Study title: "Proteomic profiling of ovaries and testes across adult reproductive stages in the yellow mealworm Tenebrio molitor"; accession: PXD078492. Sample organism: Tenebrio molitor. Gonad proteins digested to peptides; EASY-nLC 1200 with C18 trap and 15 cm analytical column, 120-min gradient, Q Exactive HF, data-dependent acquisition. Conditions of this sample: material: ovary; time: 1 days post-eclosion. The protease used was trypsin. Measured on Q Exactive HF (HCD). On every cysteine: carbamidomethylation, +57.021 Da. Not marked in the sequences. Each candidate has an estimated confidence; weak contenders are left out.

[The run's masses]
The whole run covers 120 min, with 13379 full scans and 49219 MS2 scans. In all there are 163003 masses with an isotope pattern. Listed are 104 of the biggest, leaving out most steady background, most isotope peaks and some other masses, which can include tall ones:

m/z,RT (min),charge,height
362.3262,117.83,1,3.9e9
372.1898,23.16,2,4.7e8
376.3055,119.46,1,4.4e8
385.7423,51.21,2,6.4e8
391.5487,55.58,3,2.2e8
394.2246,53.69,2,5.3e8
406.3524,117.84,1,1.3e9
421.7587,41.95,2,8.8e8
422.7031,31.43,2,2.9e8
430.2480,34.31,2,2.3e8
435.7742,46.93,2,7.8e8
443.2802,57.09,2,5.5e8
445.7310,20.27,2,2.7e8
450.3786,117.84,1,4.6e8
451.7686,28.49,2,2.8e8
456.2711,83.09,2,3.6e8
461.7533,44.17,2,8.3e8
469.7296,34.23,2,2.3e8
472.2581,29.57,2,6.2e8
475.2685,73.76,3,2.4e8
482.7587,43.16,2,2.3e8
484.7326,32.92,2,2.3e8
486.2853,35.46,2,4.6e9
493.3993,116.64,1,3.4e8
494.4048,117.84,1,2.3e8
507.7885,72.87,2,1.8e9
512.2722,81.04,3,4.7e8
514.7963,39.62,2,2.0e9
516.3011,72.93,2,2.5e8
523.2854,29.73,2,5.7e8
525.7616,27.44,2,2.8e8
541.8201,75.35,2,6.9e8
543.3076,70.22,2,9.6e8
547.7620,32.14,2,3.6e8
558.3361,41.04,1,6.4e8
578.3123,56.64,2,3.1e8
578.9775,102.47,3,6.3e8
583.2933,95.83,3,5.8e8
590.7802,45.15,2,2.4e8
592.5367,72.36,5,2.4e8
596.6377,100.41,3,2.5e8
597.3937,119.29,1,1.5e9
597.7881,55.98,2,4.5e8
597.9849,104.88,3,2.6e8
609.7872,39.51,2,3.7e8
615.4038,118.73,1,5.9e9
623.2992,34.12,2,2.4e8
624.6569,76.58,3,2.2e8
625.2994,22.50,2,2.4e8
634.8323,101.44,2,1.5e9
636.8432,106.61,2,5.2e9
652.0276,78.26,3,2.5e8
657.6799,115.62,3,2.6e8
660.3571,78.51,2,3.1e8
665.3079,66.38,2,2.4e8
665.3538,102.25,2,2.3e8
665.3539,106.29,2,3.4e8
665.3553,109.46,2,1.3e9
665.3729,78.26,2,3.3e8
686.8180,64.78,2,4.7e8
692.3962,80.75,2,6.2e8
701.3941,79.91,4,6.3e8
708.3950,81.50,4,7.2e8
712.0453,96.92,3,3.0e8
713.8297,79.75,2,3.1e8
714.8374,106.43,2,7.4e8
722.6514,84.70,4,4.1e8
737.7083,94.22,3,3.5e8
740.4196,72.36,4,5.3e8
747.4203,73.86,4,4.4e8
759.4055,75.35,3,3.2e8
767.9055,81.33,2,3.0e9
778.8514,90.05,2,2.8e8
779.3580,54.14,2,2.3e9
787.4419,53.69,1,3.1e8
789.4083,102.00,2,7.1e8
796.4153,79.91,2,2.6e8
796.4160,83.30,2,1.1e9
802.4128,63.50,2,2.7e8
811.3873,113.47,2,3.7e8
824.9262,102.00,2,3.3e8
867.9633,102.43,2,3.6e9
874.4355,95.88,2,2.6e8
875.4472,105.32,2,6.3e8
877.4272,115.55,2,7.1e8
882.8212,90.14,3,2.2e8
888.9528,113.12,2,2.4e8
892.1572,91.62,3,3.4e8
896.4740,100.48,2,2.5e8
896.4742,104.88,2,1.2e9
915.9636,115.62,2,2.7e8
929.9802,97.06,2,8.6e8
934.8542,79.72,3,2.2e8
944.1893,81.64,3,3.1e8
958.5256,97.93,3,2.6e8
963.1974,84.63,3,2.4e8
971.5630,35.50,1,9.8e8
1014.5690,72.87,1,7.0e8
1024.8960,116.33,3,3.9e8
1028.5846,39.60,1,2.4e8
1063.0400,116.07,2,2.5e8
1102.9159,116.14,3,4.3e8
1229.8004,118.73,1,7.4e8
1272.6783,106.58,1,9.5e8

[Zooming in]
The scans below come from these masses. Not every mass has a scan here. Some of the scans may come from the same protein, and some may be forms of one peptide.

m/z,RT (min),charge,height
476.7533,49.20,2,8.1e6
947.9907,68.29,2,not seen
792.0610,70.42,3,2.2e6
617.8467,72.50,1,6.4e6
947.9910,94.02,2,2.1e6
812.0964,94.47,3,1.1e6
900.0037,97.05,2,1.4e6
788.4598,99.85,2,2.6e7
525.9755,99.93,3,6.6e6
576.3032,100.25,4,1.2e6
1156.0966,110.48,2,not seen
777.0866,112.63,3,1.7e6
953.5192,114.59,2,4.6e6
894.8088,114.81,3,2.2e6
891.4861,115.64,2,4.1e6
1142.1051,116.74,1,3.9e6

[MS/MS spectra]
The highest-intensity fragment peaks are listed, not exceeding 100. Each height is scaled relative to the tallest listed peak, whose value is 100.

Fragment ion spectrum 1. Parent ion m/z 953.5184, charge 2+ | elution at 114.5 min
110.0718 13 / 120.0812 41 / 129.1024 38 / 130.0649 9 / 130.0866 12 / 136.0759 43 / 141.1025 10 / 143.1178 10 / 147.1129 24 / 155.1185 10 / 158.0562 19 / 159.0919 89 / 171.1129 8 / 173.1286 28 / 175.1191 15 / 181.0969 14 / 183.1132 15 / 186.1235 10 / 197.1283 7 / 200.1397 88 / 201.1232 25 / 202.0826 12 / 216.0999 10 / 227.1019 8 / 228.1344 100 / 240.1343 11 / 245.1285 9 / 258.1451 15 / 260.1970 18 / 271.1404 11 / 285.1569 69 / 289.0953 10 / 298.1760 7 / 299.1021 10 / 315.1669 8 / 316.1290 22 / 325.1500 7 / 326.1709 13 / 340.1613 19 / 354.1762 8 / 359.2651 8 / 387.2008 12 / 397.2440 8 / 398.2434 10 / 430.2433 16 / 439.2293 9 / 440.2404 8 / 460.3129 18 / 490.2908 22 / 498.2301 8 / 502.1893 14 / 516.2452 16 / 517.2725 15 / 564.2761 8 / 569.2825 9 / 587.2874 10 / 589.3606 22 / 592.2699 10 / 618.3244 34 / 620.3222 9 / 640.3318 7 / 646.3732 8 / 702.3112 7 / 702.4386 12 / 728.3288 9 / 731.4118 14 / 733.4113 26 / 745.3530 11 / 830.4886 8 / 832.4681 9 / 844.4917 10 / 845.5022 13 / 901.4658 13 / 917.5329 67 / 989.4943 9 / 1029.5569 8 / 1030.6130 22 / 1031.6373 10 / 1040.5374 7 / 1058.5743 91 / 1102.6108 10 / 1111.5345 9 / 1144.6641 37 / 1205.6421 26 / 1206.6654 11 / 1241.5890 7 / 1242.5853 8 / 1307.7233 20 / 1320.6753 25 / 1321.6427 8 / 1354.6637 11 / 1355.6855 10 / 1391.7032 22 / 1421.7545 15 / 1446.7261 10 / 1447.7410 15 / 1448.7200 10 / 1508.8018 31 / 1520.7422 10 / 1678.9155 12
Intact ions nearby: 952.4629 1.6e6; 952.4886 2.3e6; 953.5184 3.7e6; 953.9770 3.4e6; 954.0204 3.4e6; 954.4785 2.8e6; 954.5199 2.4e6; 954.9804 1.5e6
Hits:
#1 NIGLSNYNISQIETVLK (near certain)
From: DNA primase (GEV33_007117, A0A8J6LCN9)
Annotated peaks:
y1 147.1129
y2 260.1970
y3 359.2651
y4 460.3129
y5 589.3606
y6 702.4386
y7 830.4886
y8 917.5329
y9 1030.6130
y10 1144.6641
y11 1307.7233
y12 1421.7545
y13 1508.8018
y15 1678.9155
b2 228.1344
b3 285.1569
b4 398.2434
b9 989.4943
b13 1446.7261
y1-H2O 129.1024
y1-NH3 130.0866
b7-NH3 745.3530
a2 200.1397
int(GLS-H2O) 240.1343
int(GLS) 258.1451
int(LSN) 315.1669
immonium Y 136.0759
b13 iso1 1447.7410
Likely interfering peptide: SLWEADFPEVSGVTLEK, charge 2, m/z 953.98; its peaks: b2 201.1232, b3 387.2008, y4 490.2908, b4 516.2452, y6 646.3732, b6 702.3112, y7 733.4113, y10 1058.5743, y11 1205.6421, y12 1320.6753, y13 1391.7032, y14 1520.7422

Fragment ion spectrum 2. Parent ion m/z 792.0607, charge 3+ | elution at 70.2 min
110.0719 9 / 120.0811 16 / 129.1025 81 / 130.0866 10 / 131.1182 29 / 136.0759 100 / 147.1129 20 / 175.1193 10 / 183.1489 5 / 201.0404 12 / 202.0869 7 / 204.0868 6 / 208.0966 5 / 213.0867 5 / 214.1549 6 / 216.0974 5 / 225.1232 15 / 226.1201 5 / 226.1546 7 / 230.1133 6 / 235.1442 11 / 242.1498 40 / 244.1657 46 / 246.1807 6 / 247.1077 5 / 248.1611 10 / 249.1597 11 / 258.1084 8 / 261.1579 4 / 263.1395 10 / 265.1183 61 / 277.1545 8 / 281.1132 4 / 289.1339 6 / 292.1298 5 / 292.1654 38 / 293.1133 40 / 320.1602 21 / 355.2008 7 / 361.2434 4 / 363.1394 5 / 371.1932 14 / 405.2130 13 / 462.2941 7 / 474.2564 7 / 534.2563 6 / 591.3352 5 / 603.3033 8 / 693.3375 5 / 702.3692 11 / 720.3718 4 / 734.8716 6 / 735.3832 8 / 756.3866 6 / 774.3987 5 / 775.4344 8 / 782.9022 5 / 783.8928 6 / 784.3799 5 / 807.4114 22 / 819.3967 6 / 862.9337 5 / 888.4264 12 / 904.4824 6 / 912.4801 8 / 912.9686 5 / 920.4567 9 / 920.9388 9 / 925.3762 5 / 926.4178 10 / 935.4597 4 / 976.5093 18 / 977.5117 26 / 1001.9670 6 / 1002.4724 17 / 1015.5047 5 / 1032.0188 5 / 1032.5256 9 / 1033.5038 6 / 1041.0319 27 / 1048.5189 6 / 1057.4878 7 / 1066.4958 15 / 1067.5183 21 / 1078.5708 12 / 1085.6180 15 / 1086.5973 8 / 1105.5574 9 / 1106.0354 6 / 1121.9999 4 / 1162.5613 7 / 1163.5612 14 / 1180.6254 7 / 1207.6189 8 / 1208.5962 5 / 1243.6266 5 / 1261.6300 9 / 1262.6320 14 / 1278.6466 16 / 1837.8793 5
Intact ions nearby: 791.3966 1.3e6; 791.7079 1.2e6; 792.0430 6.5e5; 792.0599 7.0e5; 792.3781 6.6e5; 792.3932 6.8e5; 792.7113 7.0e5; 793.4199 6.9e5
Hits:
#1 YEEGAVRPLINENGEVETEPK at M+1 (near certain)
From: DNA primase (GEV33_007117, A0A8J6LCN9)
Annotated peaks:
y1 147.1129
y2 244.1657
y4 474.2564
y5 603.3033
y6 702.3692
y8 888.4264
y9 1002.4724
y15(2+) 862.9337
y16(2+) 912.4801
y18(2+) 976.5093
y19(2+) 1041.0319
y20(2+) 1105.5574
b2 293.1133
y1-H2O 129.1025
y1-NH3 130.0866
y2-H2O 226.1546
y3-H2O 355.2008
y19-H2O(2+) 1032.0188
y19-NH3(2+) 1032.5256
a2 265.1183
int(EGA) 258.1084
immonium Y 136.0759

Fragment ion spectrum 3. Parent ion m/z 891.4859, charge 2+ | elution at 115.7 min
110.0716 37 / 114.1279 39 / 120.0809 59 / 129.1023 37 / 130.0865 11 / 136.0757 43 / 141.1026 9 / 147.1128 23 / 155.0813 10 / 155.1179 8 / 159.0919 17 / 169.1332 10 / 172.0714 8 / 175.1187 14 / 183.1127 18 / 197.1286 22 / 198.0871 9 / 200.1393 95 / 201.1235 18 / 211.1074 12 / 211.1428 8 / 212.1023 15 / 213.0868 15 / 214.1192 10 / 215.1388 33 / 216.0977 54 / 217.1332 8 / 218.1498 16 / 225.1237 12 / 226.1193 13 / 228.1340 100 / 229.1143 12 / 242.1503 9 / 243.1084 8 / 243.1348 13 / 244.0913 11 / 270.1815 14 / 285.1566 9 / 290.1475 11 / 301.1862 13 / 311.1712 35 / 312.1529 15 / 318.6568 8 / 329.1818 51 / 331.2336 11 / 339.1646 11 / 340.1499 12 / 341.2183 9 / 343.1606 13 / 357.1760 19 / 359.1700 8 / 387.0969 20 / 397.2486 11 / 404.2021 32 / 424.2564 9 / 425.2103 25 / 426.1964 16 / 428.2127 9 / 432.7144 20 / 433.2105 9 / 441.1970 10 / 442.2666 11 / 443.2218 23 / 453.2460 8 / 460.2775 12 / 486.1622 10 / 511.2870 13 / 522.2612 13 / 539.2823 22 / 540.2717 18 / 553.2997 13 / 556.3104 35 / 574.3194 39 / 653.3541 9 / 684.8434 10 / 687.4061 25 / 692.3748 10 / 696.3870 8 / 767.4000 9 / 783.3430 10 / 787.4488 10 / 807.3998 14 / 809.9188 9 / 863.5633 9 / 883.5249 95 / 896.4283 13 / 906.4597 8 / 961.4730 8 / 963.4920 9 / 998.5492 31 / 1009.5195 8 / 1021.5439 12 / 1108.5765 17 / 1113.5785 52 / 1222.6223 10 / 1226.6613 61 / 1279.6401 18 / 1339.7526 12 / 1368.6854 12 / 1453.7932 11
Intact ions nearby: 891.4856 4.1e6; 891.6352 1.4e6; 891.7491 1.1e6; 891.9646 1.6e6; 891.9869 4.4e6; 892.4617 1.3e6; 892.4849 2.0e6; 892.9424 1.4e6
Hits:
#1 NLTNILDDPVINELAK (near certain)
From: DNA primase (GEV33_007117, A0A8J6LCN9)
Annotated peaks:
y1 147.1128
y2 218.1498
y3 331.2336
y4 460.2775
y5 574.3194
y6 687.4061
y8 883.5249
y8(2+) 442.2666
y9 998.5492
y10 1113.5785
y11 1226.6613
y12 1339.7526
y13 1453.7932
b2 228.1340
b3 329.1818
b4 443.2218
b5 556.3104
y1-H2O 129.1023
y1-NH3 130.0865
y2-NH3 201.1235
b2-NH3 211.1074
b3-H2O 311.1712
b3-NH3 312.1529
b4-H2O 425.2103
b4-NH3 426.1964
b5-NH3 539.2823
b7-NH3 767.4000
a2 200.1393
a3 301.1862
int(PV-CO) 169.1332
int(PV) 197.1286
int(TN-H2O) 198.0871
int(DP) 213.0868
int(LT) 215.1388
int(TN) 216.0977
int(EL-H2O) 225.1237
int(EL) 243.1348
int(NE) 244.0913
int(INE-H2O) 339.1646
int(NIL) 341.2183
int(INE) 357.1760
int(PVIN) 424.2564
int(NELA) 428.2127
int(LDDP) 441.1970
int(PVINE) 553.2997

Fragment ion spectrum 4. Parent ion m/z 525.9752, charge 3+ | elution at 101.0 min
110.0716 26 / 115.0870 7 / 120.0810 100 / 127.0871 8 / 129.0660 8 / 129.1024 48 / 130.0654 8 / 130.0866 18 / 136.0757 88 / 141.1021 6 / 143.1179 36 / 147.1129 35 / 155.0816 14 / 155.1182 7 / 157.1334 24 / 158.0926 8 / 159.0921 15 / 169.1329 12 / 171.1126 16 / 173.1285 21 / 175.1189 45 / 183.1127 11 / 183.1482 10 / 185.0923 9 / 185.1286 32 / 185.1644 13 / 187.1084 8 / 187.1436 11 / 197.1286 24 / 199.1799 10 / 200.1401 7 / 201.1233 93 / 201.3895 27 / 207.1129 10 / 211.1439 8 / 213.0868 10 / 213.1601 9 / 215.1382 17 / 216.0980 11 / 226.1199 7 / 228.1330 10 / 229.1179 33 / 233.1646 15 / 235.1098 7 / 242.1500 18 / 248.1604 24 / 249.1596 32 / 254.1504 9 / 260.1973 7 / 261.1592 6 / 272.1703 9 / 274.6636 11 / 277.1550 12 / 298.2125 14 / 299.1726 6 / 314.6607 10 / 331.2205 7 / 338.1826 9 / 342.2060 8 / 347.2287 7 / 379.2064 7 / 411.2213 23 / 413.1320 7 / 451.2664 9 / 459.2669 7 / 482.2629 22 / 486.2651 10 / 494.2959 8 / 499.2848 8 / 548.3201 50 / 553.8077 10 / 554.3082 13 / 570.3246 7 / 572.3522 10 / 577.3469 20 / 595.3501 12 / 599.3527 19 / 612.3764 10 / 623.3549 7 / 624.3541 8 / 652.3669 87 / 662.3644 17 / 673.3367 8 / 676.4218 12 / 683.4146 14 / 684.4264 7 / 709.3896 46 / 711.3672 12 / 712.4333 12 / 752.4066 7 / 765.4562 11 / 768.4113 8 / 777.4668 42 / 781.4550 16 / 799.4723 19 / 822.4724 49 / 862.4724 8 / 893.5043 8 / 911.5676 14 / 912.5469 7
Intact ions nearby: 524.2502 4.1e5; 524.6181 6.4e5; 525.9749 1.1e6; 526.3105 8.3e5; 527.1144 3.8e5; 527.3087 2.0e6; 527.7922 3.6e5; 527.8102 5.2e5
Hits:
#1 TIRDIISLNPLYR at M+2 (near certain)
From: Lon protease homolog, mitochondrial (GEV33_011578, A0A8J6HB82)
Annotated peaks:
y1 175.1189
y2 338.1826
y3 451.2664
y4 548.3201
y4(2+) 274.6636
y5 662.3644
y7 862.4724
b2 215.1382
b4 486.2651
b5 599.3527
b6 712.4333
b7 799.4723
b8 912.5469
y1-NH3 158.0926
b2-H2O 197.1286
b7-H2O 781.4550
b10-NH3(2+) 553.8077
a2 187.1436
immonium Y 136.0757
b10-NH3(2+) iso1 554.3082

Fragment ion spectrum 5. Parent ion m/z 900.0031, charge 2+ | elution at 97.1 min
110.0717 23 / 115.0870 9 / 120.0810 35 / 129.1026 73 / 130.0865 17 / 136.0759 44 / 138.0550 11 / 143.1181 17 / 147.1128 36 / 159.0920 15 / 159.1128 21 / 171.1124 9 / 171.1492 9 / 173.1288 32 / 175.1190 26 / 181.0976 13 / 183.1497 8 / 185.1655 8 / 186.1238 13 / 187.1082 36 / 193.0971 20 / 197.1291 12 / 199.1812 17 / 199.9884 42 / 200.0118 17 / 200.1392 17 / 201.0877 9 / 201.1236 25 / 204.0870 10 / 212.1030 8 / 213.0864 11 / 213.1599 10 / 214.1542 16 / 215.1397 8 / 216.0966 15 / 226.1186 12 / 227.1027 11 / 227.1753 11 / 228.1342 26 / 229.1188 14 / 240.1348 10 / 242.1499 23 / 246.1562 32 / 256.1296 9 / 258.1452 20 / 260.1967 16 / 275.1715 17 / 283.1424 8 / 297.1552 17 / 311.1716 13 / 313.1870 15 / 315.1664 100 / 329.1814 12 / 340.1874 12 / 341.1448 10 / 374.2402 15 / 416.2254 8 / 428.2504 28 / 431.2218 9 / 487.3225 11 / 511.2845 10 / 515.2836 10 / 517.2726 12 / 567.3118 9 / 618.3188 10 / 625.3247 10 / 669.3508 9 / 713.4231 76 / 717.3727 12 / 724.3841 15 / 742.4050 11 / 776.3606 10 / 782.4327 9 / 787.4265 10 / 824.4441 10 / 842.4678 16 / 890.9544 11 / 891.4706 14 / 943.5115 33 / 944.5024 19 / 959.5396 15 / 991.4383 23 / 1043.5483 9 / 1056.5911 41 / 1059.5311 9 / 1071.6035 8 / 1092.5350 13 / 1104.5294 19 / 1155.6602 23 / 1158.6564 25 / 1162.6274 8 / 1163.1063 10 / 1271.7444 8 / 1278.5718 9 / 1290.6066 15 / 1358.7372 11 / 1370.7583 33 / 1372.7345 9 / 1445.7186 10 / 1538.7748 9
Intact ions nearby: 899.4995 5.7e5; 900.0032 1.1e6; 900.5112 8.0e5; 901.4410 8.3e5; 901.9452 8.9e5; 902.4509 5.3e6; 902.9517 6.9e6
Hits:
#1 SVQISQVITEPELVQK at M+1 (near certain)
From: Protein transport protein Sec31A (GEV33_005988, A0A8J6LEV1)
Annotated peaks:
y1 147.1128
y2 275.1715
y3 374.2402
y4 487.3225
y6 713.4231
y7 842.4678
y8 943.5115
y9 1056.5911
y10 1155.6602
y12 1370.7583
b2 187.1082
b3 315.1664
b4 428.2504
b5 515.2836
b7 742.4050
y1-H2O 129.1026
y1-NH3 130.0865
y2-NH3 258.1452
y7-H2O 824.4441
b3-H2O 297.1552
b6-H2O 625.3247
a2 159.1128
int(QIS-H2O) 311.1716
int(QIS) 329.1814
int(PEL) 340.1874
int(PELVQ) 567.3118

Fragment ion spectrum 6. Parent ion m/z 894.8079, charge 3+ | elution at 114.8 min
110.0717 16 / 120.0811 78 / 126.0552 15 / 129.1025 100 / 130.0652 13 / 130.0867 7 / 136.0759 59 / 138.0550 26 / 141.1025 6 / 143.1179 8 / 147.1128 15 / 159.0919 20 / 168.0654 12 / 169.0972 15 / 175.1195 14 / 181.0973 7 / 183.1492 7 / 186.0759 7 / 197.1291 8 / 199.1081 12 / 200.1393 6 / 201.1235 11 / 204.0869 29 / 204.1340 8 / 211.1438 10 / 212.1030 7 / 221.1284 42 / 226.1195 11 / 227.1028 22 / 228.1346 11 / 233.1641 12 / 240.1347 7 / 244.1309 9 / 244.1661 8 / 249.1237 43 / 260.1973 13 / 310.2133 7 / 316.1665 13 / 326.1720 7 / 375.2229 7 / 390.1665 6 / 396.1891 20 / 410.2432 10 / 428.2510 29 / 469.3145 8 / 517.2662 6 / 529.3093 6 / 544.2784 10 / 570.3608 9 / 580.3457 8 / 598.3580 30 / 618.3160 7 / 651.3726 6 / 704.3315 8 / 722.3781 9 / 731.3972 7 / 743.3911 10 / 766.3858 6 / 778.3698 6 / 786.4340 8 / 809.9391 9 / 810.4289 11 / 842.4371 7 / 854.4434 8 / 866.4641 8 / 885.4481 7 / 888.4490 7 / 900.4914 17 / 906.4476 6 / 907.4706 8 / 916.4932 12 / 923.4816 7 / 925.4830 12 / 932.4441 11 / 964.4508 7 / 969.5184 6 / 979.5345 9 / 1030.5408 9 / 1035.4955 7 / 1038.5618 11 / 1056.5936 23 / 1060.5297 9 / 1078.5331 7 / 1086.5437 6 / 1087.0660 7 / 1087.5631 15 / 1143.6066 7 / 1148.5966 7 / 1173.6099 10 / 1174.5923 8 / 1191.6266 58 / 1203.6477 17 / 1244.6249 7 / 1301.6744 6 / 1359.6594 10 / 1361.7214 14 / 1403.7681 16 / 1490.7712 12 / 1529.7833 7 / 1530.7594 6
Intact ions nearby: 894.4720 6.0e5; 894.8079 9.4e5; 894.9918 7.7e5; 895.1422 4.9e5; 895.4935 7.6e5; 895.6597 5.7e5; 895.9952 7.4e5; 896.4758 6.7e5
Hits:
#1 TFFINNLQNSVSLFGVNSAVERPK at M+1 (very likely)
#2 TFFINN[Deamidated]LQNSVSLFGVNSAVERPK (long shot)
A deamidated peptide is hard to tell from a heavier isotope of the unmodified one.
From: Lon protease homolog, mitochondrial (GEV33_011578, A0A8J6HB82)
Annotated peaks for the first candidate:
y1 147.1128
y2 244.1661
y4 529.3093
y7 786.4340
y8 900.4914
y10 1056.5936
y11 1203.6477
y13 1403.7681
y17(2+) 916.4932
y20(2+) 1087.0660
y21(2+) 1143.6066
b2 249.1237
b3 396.1891
y1-H2O 129.1025
y1-NH3 130.0867
y10-H2O 1038.5618
y17-H2O(2+) 907.4706
a2 221.1284
immonium F 120.0811
y20(2+) iso1 1087.5631

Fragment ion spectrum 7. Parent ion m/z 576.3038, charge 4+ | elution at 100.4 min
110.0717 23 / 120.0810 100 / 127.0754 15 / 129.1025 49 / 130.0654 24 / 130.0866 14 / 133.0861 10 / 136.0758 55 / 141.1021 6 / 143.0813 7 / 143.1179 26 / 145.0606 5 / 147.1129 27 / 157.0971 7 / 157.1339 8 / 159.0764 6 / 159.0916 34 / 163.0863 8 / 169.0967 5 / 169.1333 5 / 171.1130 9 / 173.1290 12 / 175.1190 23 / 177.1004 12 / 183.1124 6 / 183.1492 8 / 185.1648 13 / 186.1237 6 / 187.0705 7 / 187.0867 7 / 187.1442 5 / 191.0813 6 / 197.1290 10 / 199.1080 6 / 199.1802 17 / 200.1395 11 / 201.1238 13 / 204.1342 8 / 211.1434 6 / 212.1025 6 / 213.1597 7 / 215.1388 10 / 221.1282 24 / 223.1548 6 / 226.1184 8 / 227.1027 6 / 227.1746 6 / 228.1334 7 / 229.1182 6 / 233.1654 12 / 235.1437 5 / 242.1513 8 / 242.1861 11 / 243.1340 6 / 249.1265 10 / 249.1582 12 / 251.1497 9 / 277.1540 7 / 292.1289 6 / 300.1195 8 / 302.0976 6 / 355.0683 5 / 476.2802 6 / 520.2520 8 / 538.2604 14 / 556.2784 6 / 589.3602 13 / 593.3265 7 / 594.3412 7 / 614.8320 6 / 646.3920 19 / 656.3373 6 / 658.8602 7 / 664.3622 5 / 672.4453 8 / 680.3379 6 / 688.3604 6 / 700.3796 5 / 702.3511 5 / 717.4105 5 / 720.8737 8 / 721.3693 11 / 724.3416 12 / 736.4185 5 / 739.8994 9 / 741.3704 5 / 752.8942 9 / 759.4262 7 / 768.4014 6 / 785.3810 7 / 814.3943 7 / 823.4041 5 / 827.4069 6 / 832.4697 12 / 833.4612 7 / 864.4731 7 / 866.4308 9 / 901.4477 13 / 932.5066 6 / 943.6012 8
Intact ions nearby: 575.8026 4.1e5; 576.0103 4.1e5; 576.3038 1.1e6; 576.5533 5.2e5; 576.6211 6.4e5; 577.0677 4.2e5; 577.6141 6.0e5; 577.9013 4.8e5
Hits:
#1 HIDTAWVYENESAIGQVLKK at M+1 (very likely)
From: DNA primase (GEV33_007117, A0A8J6LCN9)
Annotated peaks:
y1 147.1129
y6 672.4453
y9 943.6012
y13(2+) 739.8994
b2 251.1497
b5 538.2604
b6 724.3416
b7 823.4041
y1-H2O 129.1025
y1-NH3 130.0866
b5-H2O 520.2520
a2 223.1548
int(AIG) 242.1513
immonium H 110.0717
immonium Y 136.0758
immonium W 159.0916

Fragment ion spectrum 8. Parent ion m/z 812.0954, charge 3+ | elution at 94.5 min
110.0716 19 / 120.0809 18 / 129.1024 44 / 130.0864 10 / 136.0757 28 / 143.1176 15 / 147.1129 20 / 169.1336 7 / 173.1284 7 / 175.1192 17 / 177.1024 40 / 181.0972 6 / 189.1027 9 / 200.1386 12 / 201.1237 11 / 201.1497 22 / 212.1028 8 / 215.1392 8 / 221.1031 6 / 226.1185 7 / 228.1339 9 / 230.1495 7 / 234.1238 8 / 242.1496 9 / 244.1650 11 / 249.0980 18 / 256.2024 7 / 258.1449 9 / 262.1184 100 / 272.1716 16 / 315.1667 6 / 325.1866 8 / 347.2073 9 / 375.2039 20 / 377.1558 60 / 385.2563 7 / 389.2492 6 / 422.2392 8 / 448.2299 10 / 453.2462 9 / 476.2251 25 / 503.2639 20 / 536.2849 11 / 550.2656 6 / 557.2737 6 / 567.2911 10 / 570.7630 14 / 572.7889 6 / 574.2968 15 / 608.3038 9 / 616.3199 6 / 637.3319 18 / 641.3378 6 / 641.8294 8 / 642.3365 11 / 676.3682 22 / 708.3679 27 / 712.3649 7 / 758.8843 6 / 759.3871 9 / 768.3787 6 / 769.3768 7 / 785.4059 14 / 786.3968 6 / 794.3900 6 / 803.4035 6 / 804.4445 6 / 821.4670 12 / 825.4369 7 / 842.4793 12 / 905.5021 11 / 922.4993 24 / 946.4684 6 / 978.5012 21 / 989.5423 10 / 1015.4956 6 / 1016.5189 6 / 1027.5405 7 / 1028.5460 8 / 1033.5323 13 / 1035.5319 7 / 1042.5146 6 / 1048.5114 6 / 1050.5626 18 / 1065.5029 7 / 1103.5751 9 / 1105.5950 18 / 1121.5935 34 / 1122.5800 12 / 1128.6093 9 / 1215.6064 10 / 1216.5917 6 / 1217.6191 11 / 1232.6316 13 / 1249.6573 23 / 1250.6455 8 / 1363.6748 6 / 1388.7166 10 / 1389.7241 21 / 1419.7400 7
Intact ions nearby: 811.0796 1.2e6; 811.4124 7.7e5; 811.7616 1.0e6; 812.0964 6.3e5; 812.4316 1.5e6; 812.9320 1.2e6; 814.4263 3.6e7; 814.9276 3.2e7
Hits:
#1 LSNLNKDPFDAIAETKPTSPFK at M+1 (very likely)
From: Protein transport protein Sec31A (GEV33_005988, A0A8J6LEV1)
Annotated peaks:
y1 147.1129
y6 676.3682
y8 905.5021
y10 1105.5950
b2 201.1237
b3 315.1667
b7 785.4059
b10(2+) 572.7889
b11 1215.6064
b11(2+) 608.3038
b18(2+) 978.5012
y1-H2O 129.1024
y1-NH3 130.0864
b7-NH3 768.3787
a2 173.1284
immonium F 120.0809
b7-NH3 iso1 769.3768

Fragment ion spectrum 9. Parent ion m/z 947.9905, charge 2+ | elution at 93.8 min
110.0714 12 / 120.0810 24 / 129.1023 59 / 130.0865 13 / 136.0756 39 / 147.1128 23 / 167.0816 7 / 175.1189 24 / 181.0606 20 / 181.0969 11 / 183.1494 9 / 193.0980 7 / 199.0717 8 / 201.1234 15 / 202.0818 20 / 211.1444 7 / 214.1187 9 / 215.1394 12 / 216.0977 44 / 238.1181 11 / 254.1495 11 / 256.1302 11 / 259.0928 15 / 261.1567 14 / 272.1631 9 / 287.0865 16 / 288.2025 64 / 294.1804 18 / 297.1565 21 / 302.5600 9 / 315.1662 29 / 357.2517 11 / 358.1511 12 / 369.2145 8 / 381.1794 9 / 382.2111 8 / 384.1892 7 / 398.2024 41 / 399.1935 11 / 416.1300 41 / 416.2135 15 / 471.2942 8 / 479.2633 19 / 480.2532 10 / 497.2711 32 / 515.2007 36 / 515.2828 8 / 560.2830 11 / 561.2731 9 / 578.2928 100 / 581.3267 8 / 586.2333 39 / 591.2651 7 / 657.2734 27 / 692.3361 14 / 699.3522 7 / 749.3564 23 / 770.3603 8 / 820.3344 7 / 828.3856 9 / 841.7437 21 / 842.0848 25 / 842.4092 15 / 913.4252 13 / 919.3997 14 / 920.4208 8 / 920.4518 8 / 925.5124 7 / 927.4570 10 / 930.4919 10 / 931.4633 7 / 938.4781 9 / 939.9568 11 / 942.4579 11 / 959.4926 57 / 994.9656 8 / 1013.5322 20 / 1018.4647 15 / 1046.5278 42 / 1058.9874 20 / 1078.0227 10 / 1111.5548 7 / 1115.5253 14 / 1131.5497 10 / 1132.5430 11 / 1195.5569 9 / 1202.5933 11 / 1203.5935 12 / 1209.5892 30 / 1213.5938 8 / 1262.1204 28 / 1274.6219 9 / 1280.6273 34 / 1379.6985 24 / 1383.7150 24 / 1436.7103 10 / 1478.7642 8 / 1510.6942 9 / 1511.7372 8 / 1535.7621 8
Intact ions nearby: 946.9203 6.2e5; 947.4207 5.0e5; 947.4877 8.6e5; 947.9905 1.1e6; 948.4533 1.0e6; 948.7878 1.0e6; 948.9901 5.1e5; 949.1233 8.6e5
Hits:
#1 NSITVVAYSPLGNPGYNK at M+1 (near certain)
From: DNA primase (GEV33_007117, A0A8J6LCN9)
Annotated peaks:
y1 147.1128
y2 261.1567
y5 578.2928
y6 692.3361
y7 749.3564
y9 959.4926
y9(2+) 480.2532
y10 1046.5278
y11 1209.5892
y12 1280.6273
y13 1379.6985
y14 1478.7642
b2 202.0818
b3 315.1662
b4 416.2135
b5 515.2828
y1-H2O 129.1023
y1-NH3 130.0865
b3-H2O 297.1565
b4-H2O 398.2024
b5-H2O 497.2711
p-H2O(2+) 938.4781
int(PLGN) 382.2111
int(PLGNP) 479.2633
immonium Y 136.0756

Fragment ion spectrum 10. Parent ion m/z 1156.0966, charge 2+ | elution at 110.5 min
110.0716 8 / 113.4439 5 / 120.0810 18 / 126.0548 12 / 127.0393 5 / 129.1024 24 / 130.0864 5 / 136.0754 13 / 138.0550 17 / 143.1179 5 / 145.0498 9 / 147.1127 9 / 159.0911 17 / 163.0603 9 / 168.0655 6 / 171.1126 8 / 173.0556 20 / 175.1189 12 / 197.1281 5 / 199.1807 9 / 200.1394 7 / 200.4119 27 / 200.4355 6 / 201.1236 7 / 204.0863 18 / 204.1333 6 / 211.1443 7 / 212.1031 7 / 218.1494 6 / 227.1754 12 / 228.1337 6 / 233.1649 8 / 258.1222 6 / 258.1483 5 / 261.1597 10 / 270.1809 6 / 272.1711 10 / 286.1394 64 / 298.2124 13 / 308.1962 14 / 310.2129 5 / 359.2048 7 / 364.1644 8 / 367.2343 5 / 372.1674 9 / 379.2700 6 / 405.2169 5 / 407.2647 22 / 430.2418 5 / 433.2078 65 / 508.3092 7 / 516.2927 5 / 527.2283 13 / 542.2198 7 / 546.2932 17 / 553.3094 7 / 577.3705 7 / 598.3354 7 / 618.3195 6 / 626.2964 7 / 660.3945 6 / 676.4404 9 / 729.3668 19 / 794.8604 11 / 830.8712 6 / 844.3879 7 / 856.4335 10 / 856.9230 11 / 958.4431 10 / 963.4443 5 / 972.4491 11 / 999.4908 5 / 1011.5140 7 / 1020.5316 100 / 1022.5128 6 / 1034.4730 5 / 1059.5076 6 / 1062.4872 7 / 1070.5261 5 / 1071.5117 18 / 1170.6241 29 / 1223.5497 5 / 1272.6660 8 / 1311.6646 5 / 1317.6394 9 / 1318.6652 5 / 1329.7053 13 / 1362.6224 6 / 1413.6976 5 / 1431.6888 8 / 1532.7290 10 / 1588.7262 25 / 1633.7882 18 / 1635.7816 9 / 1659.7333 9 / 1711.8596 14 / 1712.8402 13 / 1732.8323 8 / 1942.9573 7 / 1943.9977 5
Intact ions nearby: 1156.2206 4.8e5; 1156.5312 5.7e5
Hits:
#1 IIAWNPNSNEPNGEILSEIAK at M+2 (very likely)
From: Protein transport protein Sec31A (GEV33_005988, A0A8J6LEV1)
Annotated peaks:
y1 147.1127
y2 218.1494
y6 660.3945
y11 1170.6241
y16 1711.8596
y16(2+) 856.4335
b2 227.1754
b3 298.2124
b5 598.3354
y1-H2O 129.1024
y1-NH3 130.0864
y2-H2O 200.1394
y2-NH3 201.1236
a2 199.1807
immonium W 159.0911

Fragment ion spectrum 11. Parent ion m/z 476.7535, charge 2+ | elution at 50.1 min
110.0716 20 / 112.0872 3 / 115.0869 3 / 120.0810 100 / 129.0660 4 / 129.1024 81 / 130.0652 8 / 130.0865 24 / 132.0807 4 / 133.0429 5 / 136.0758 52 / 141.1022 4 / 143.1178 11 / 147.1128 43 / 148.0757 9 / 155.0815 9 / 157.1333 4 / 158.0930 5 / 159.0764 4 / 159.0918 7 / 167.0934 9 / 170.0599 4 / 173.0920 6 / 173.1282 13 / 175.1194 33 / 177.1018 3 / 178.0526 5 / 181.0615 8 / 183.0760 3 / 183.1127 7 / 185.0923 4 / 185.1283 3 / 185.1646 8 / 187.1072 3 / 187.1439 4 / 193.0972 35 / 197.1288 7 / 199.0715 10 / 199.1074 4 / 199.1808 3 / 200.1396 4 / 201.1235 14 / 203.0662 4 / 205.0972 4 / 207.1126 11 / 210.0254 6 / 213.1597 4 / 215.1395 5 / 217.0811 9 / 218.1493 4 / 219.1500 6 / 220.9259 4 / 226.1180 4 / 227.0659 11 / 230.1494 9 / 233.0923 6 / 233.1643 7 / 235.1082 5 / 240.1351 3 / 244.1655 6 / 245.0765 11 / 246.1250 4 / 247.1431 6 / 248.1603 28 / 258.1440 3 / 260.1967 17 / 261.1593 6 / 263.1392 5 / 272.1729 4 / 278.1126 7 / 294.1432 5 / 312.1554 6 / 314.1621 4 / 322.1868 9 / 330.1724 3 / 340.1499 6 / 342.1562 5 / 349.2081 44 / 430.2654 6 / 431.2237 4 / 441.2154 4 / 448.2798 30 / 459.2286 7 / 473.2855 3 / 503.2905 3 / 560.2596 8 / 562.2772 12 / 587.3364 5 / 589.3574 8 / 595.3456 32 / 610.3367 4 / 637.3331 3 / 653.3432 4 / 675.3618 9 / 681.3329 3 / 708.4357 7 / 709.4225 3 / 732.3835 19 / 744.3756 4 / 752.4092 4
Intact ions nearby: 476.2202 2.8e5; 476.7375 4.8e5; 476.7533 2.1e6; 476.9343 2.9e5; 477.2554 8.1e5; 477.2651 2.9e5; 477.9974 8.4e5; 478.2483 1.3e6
Hits:
#1 EDLFVTTK (very likely)
From: DNA primase (GEV33_007117, A0A8J6LCN9)
Annotated peaks:
y1 147.1128
y2 248.1603
y3 349.2081
y4 448.2798
y5 595.3456
y6 708.4357
b2 245.0765
y1-H2O 129.1024
y1-NH3 130.0865
y2-H2O 230.1494
y4-H2O 430.2654
b2-H2O 227.0659
b3-H2O 340.1499
a2 217.0811
immonium F 120.0810

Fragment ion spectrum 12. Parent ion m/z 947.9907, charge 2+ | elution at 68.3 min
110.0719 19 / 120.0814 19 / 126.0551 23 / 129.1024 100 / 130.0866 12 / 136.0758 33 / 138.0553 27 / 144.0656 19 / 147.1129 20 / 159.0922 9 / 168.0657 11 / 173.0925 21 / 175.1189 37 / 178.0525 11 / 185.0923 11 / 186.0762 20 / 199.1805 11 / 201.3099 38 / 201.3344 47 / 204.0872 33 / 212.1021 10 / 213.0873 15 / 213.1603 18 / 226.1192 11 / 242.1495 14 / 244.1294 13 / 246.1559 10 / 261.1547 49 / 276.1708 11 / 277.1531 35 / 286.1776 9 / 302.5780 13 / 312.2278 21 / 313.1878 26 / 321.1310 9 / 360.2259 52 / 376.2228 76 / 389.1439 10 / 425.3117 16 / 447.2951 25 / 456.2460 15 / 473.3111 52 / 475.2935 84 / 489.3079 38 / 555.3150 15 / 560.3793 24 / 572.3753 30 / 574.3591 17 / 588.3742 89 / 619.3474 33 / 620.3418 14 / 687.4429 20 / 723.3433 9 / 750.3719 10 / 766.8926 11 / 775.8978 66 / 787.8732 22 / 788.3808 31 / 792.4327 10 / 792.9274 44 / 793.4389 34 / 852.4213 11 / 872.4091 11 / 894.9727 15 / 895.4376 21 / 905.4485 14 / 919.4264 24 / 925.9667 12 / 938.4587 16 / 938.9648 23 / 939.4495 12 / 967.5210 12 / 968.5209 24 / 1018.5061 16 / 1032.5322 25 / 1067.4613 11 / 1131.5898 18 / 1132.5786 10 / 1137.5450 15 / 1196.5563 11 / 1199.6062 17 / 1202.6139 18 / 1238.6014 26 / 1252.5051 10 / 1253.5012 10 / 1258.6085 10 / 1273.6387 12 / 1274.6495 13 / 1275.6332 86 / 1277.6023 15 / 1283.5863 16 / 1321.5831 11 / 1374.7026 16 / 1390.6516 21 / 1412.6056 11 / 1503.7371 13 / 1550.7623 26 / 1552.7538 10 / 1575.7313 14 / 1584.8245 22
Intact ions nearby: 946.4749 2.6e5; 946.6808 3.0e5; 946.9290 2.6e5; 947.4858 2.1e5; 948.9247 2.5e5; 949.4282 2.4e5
Hits:
#1 KYVLDPSVSSSPYGAPAR at M+1 (likely)
From: Protein transport protein Sec31A (GEV33_005988, A0A8J6LEV1), if the peptide is right
Annotated peaks:
y1 175.1189
y2 246.1559
y9 905.4485
y13 1275.6332
y14 1390.6516
y15 1503.7371
b5 619.3474
y13-NH3 1258.6085
p-NH3(2+) 938.9648
immonium Y 136.0758

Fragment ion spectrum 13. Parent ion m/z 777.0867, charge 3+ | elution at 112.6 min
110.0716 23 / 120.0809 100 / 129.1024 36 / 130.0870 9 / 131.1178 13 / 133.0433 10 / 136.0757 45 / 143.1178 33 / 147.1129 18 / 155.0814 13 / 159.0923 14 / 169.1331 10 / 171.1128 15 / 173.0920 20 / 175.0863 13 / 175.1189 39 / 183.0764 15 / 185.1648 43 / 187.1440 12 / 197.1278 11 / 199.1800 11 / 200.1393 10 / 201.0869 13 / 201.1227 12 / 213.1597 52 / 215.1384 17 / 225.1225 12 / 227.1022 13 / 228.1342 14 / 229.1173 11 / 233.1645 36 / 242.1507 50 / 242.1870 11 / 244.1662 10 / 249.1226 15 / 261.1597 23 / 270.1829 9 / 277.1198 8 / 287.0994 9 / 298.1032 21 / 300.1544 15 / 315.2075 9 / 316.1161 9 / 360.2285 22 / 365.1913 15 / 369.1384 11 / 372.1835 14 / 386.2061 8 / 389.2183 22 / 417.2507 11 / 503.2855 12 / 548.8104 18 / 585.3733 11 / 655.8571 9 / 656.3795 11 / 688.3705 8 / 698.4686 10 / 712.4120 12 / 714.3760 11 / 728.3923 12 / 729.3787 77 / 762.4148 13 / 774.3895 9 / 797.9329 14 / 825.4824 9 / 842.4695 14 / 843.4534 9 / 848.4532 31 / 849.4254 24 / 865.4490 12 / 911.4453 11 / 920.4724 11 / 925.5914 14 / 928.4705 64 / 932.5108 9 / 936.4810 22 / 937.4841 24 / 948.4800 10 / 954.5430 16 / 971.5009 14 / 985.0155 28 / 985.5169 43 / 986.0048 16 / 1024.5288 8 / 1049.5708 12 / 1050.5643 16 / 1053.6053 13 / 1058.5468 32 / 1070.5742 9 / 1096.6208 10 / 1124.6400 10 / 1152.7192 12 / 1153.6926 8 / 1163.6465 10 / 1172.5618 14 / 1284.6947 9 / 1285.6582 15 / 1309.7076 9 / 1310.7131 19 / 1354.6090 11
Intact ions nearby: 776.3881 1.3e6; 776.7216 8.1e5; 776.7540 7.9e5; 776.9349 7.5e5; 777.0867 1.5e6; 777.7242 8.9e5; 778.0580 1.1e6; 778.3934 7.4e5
Hits:
#1 VLFICTANVVDTIPEPLRDR at M+1 (near certain)
From: Lon protease homolog, mitochondrial (GEV33_011578, A0A8J6HB82)
Annotated peaks:
y1 175.1189
y5 656.3795
y9 1096.6208
y9(2+) 548.8104
y11 1310.7131
y11(2+) 655.8571
y13(2+) 762.4148
y14(2+) 797.9329
y15(2+) 848.4532
y16(2+) 928.4705
y17(2+) 985.0155
y18(2+) 1058.5468
b2 213.1597
b3 360.2285
y7-NH3 865.4490
a2 185.1648
int(TANV) 386.2061
immonium F 120.0809
immonium C(cam) 133.0433
y17(2+) iso1 985.5169

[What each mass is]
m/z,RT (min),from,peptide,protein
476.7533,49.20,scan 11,EDLFVTTK,DNA primase (A0A8J6LCN9)
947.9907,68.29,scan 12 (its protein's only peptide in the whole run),KYVLDPSVSSSPYGAPAR at M+1 (uncertain),"Protein transport protein Sec31A (A0A8J6LEV1), if the peptide is right (rests on one peptide)"
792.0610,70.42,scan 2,YEEGAVRPLINENGEVETEPK at M+1,DNA primase (A0A8J6LCN9)
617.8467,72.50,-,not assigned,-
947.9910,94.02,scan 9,NSITVVAYSPLGNPGYNK at M+1,DNA primase (A0A8J6LCN9)
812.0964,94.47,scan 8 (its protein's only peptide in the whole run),LSNLNKDPFDAIAETKPTSPFK at M+1,Protein transport protein Sec31A (A0A8J6LEV1) (rests on one peptide)
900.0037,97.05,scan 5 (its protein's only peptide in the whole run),SVQISQVITEPELVQK at M+1,Protein transport protein Sec31A (A0A8J6LEV1) (rests on one peptide)
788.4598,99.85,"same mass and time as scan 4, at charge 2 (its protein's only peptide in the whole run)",TIRDIISLNPLYR at M+2,"Lon protease homolog, mitochondrial (A0A8J6HB82) (rests on one peptide)"
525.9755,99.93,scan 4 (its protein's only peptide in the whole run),TIRDIISLNPLYR at M+2,"Lon protease homolog, mitochondrial (A0A8J6HB82) (rests on one peptide)"
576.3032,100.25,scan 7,HIDTAWVYENESAIGQVLKK at M+1,DNA primase (A0A8J6LCN9)
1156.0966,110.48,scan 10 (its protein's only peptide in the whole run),IIAWNPNSNEPNGEILSEIAK at M+2,Protein transport protein Sec31A (A0A8J6LEV1) (rests on one peptide)
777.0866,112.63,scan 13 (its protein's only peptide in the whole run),VLFICTANVVDTIPEPLRDR at M+1,"Lon protease homolog, mitochondrial (A0A8J6HB82) (rests on one peptide)"
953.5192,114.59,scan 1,NIGLSNYNISQIETVLK,DNA primase (A0A8J6LCN9)
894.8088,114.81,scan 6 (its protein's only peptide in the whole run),TFFINNLQNSVSLFGVNSAVERPK at M+1,"Lon protease homolog, mitochondrial (A0A8J6HB82) (rests on one peptide)"
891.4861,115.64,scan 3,NLTNILDDPVINELAK,DNA primase (A0A8J6LCN9)
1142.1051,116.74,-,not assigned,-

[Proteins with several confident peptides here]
- Scans 1, 2, 3, 7, 9 and 11: 6 peptides of DNA primase (GEV33_007117, A0A8J6LCN9). These scans cover residues 45-64, 74-81, 121-141, 162-178, 207-224 and 235-250 of its 773 residues.
- Scans 4, 6 and 13: 3 peptides of Lon protease homolog, mitochondrial (GEV33_011578, A0A8J6HB82). These scans cover residues 574-586, 908-927 and 1881-1904 of its 2116 residues.
- Scans 5, 8 and 10: 3 peptides of Protein transport protein Sec31A (GEV33_005988, A0A8J6LEV1). These scans cover residues 280-300, 416-431 and 510-531 of its 1292 residues. Scan 12 may belong here too.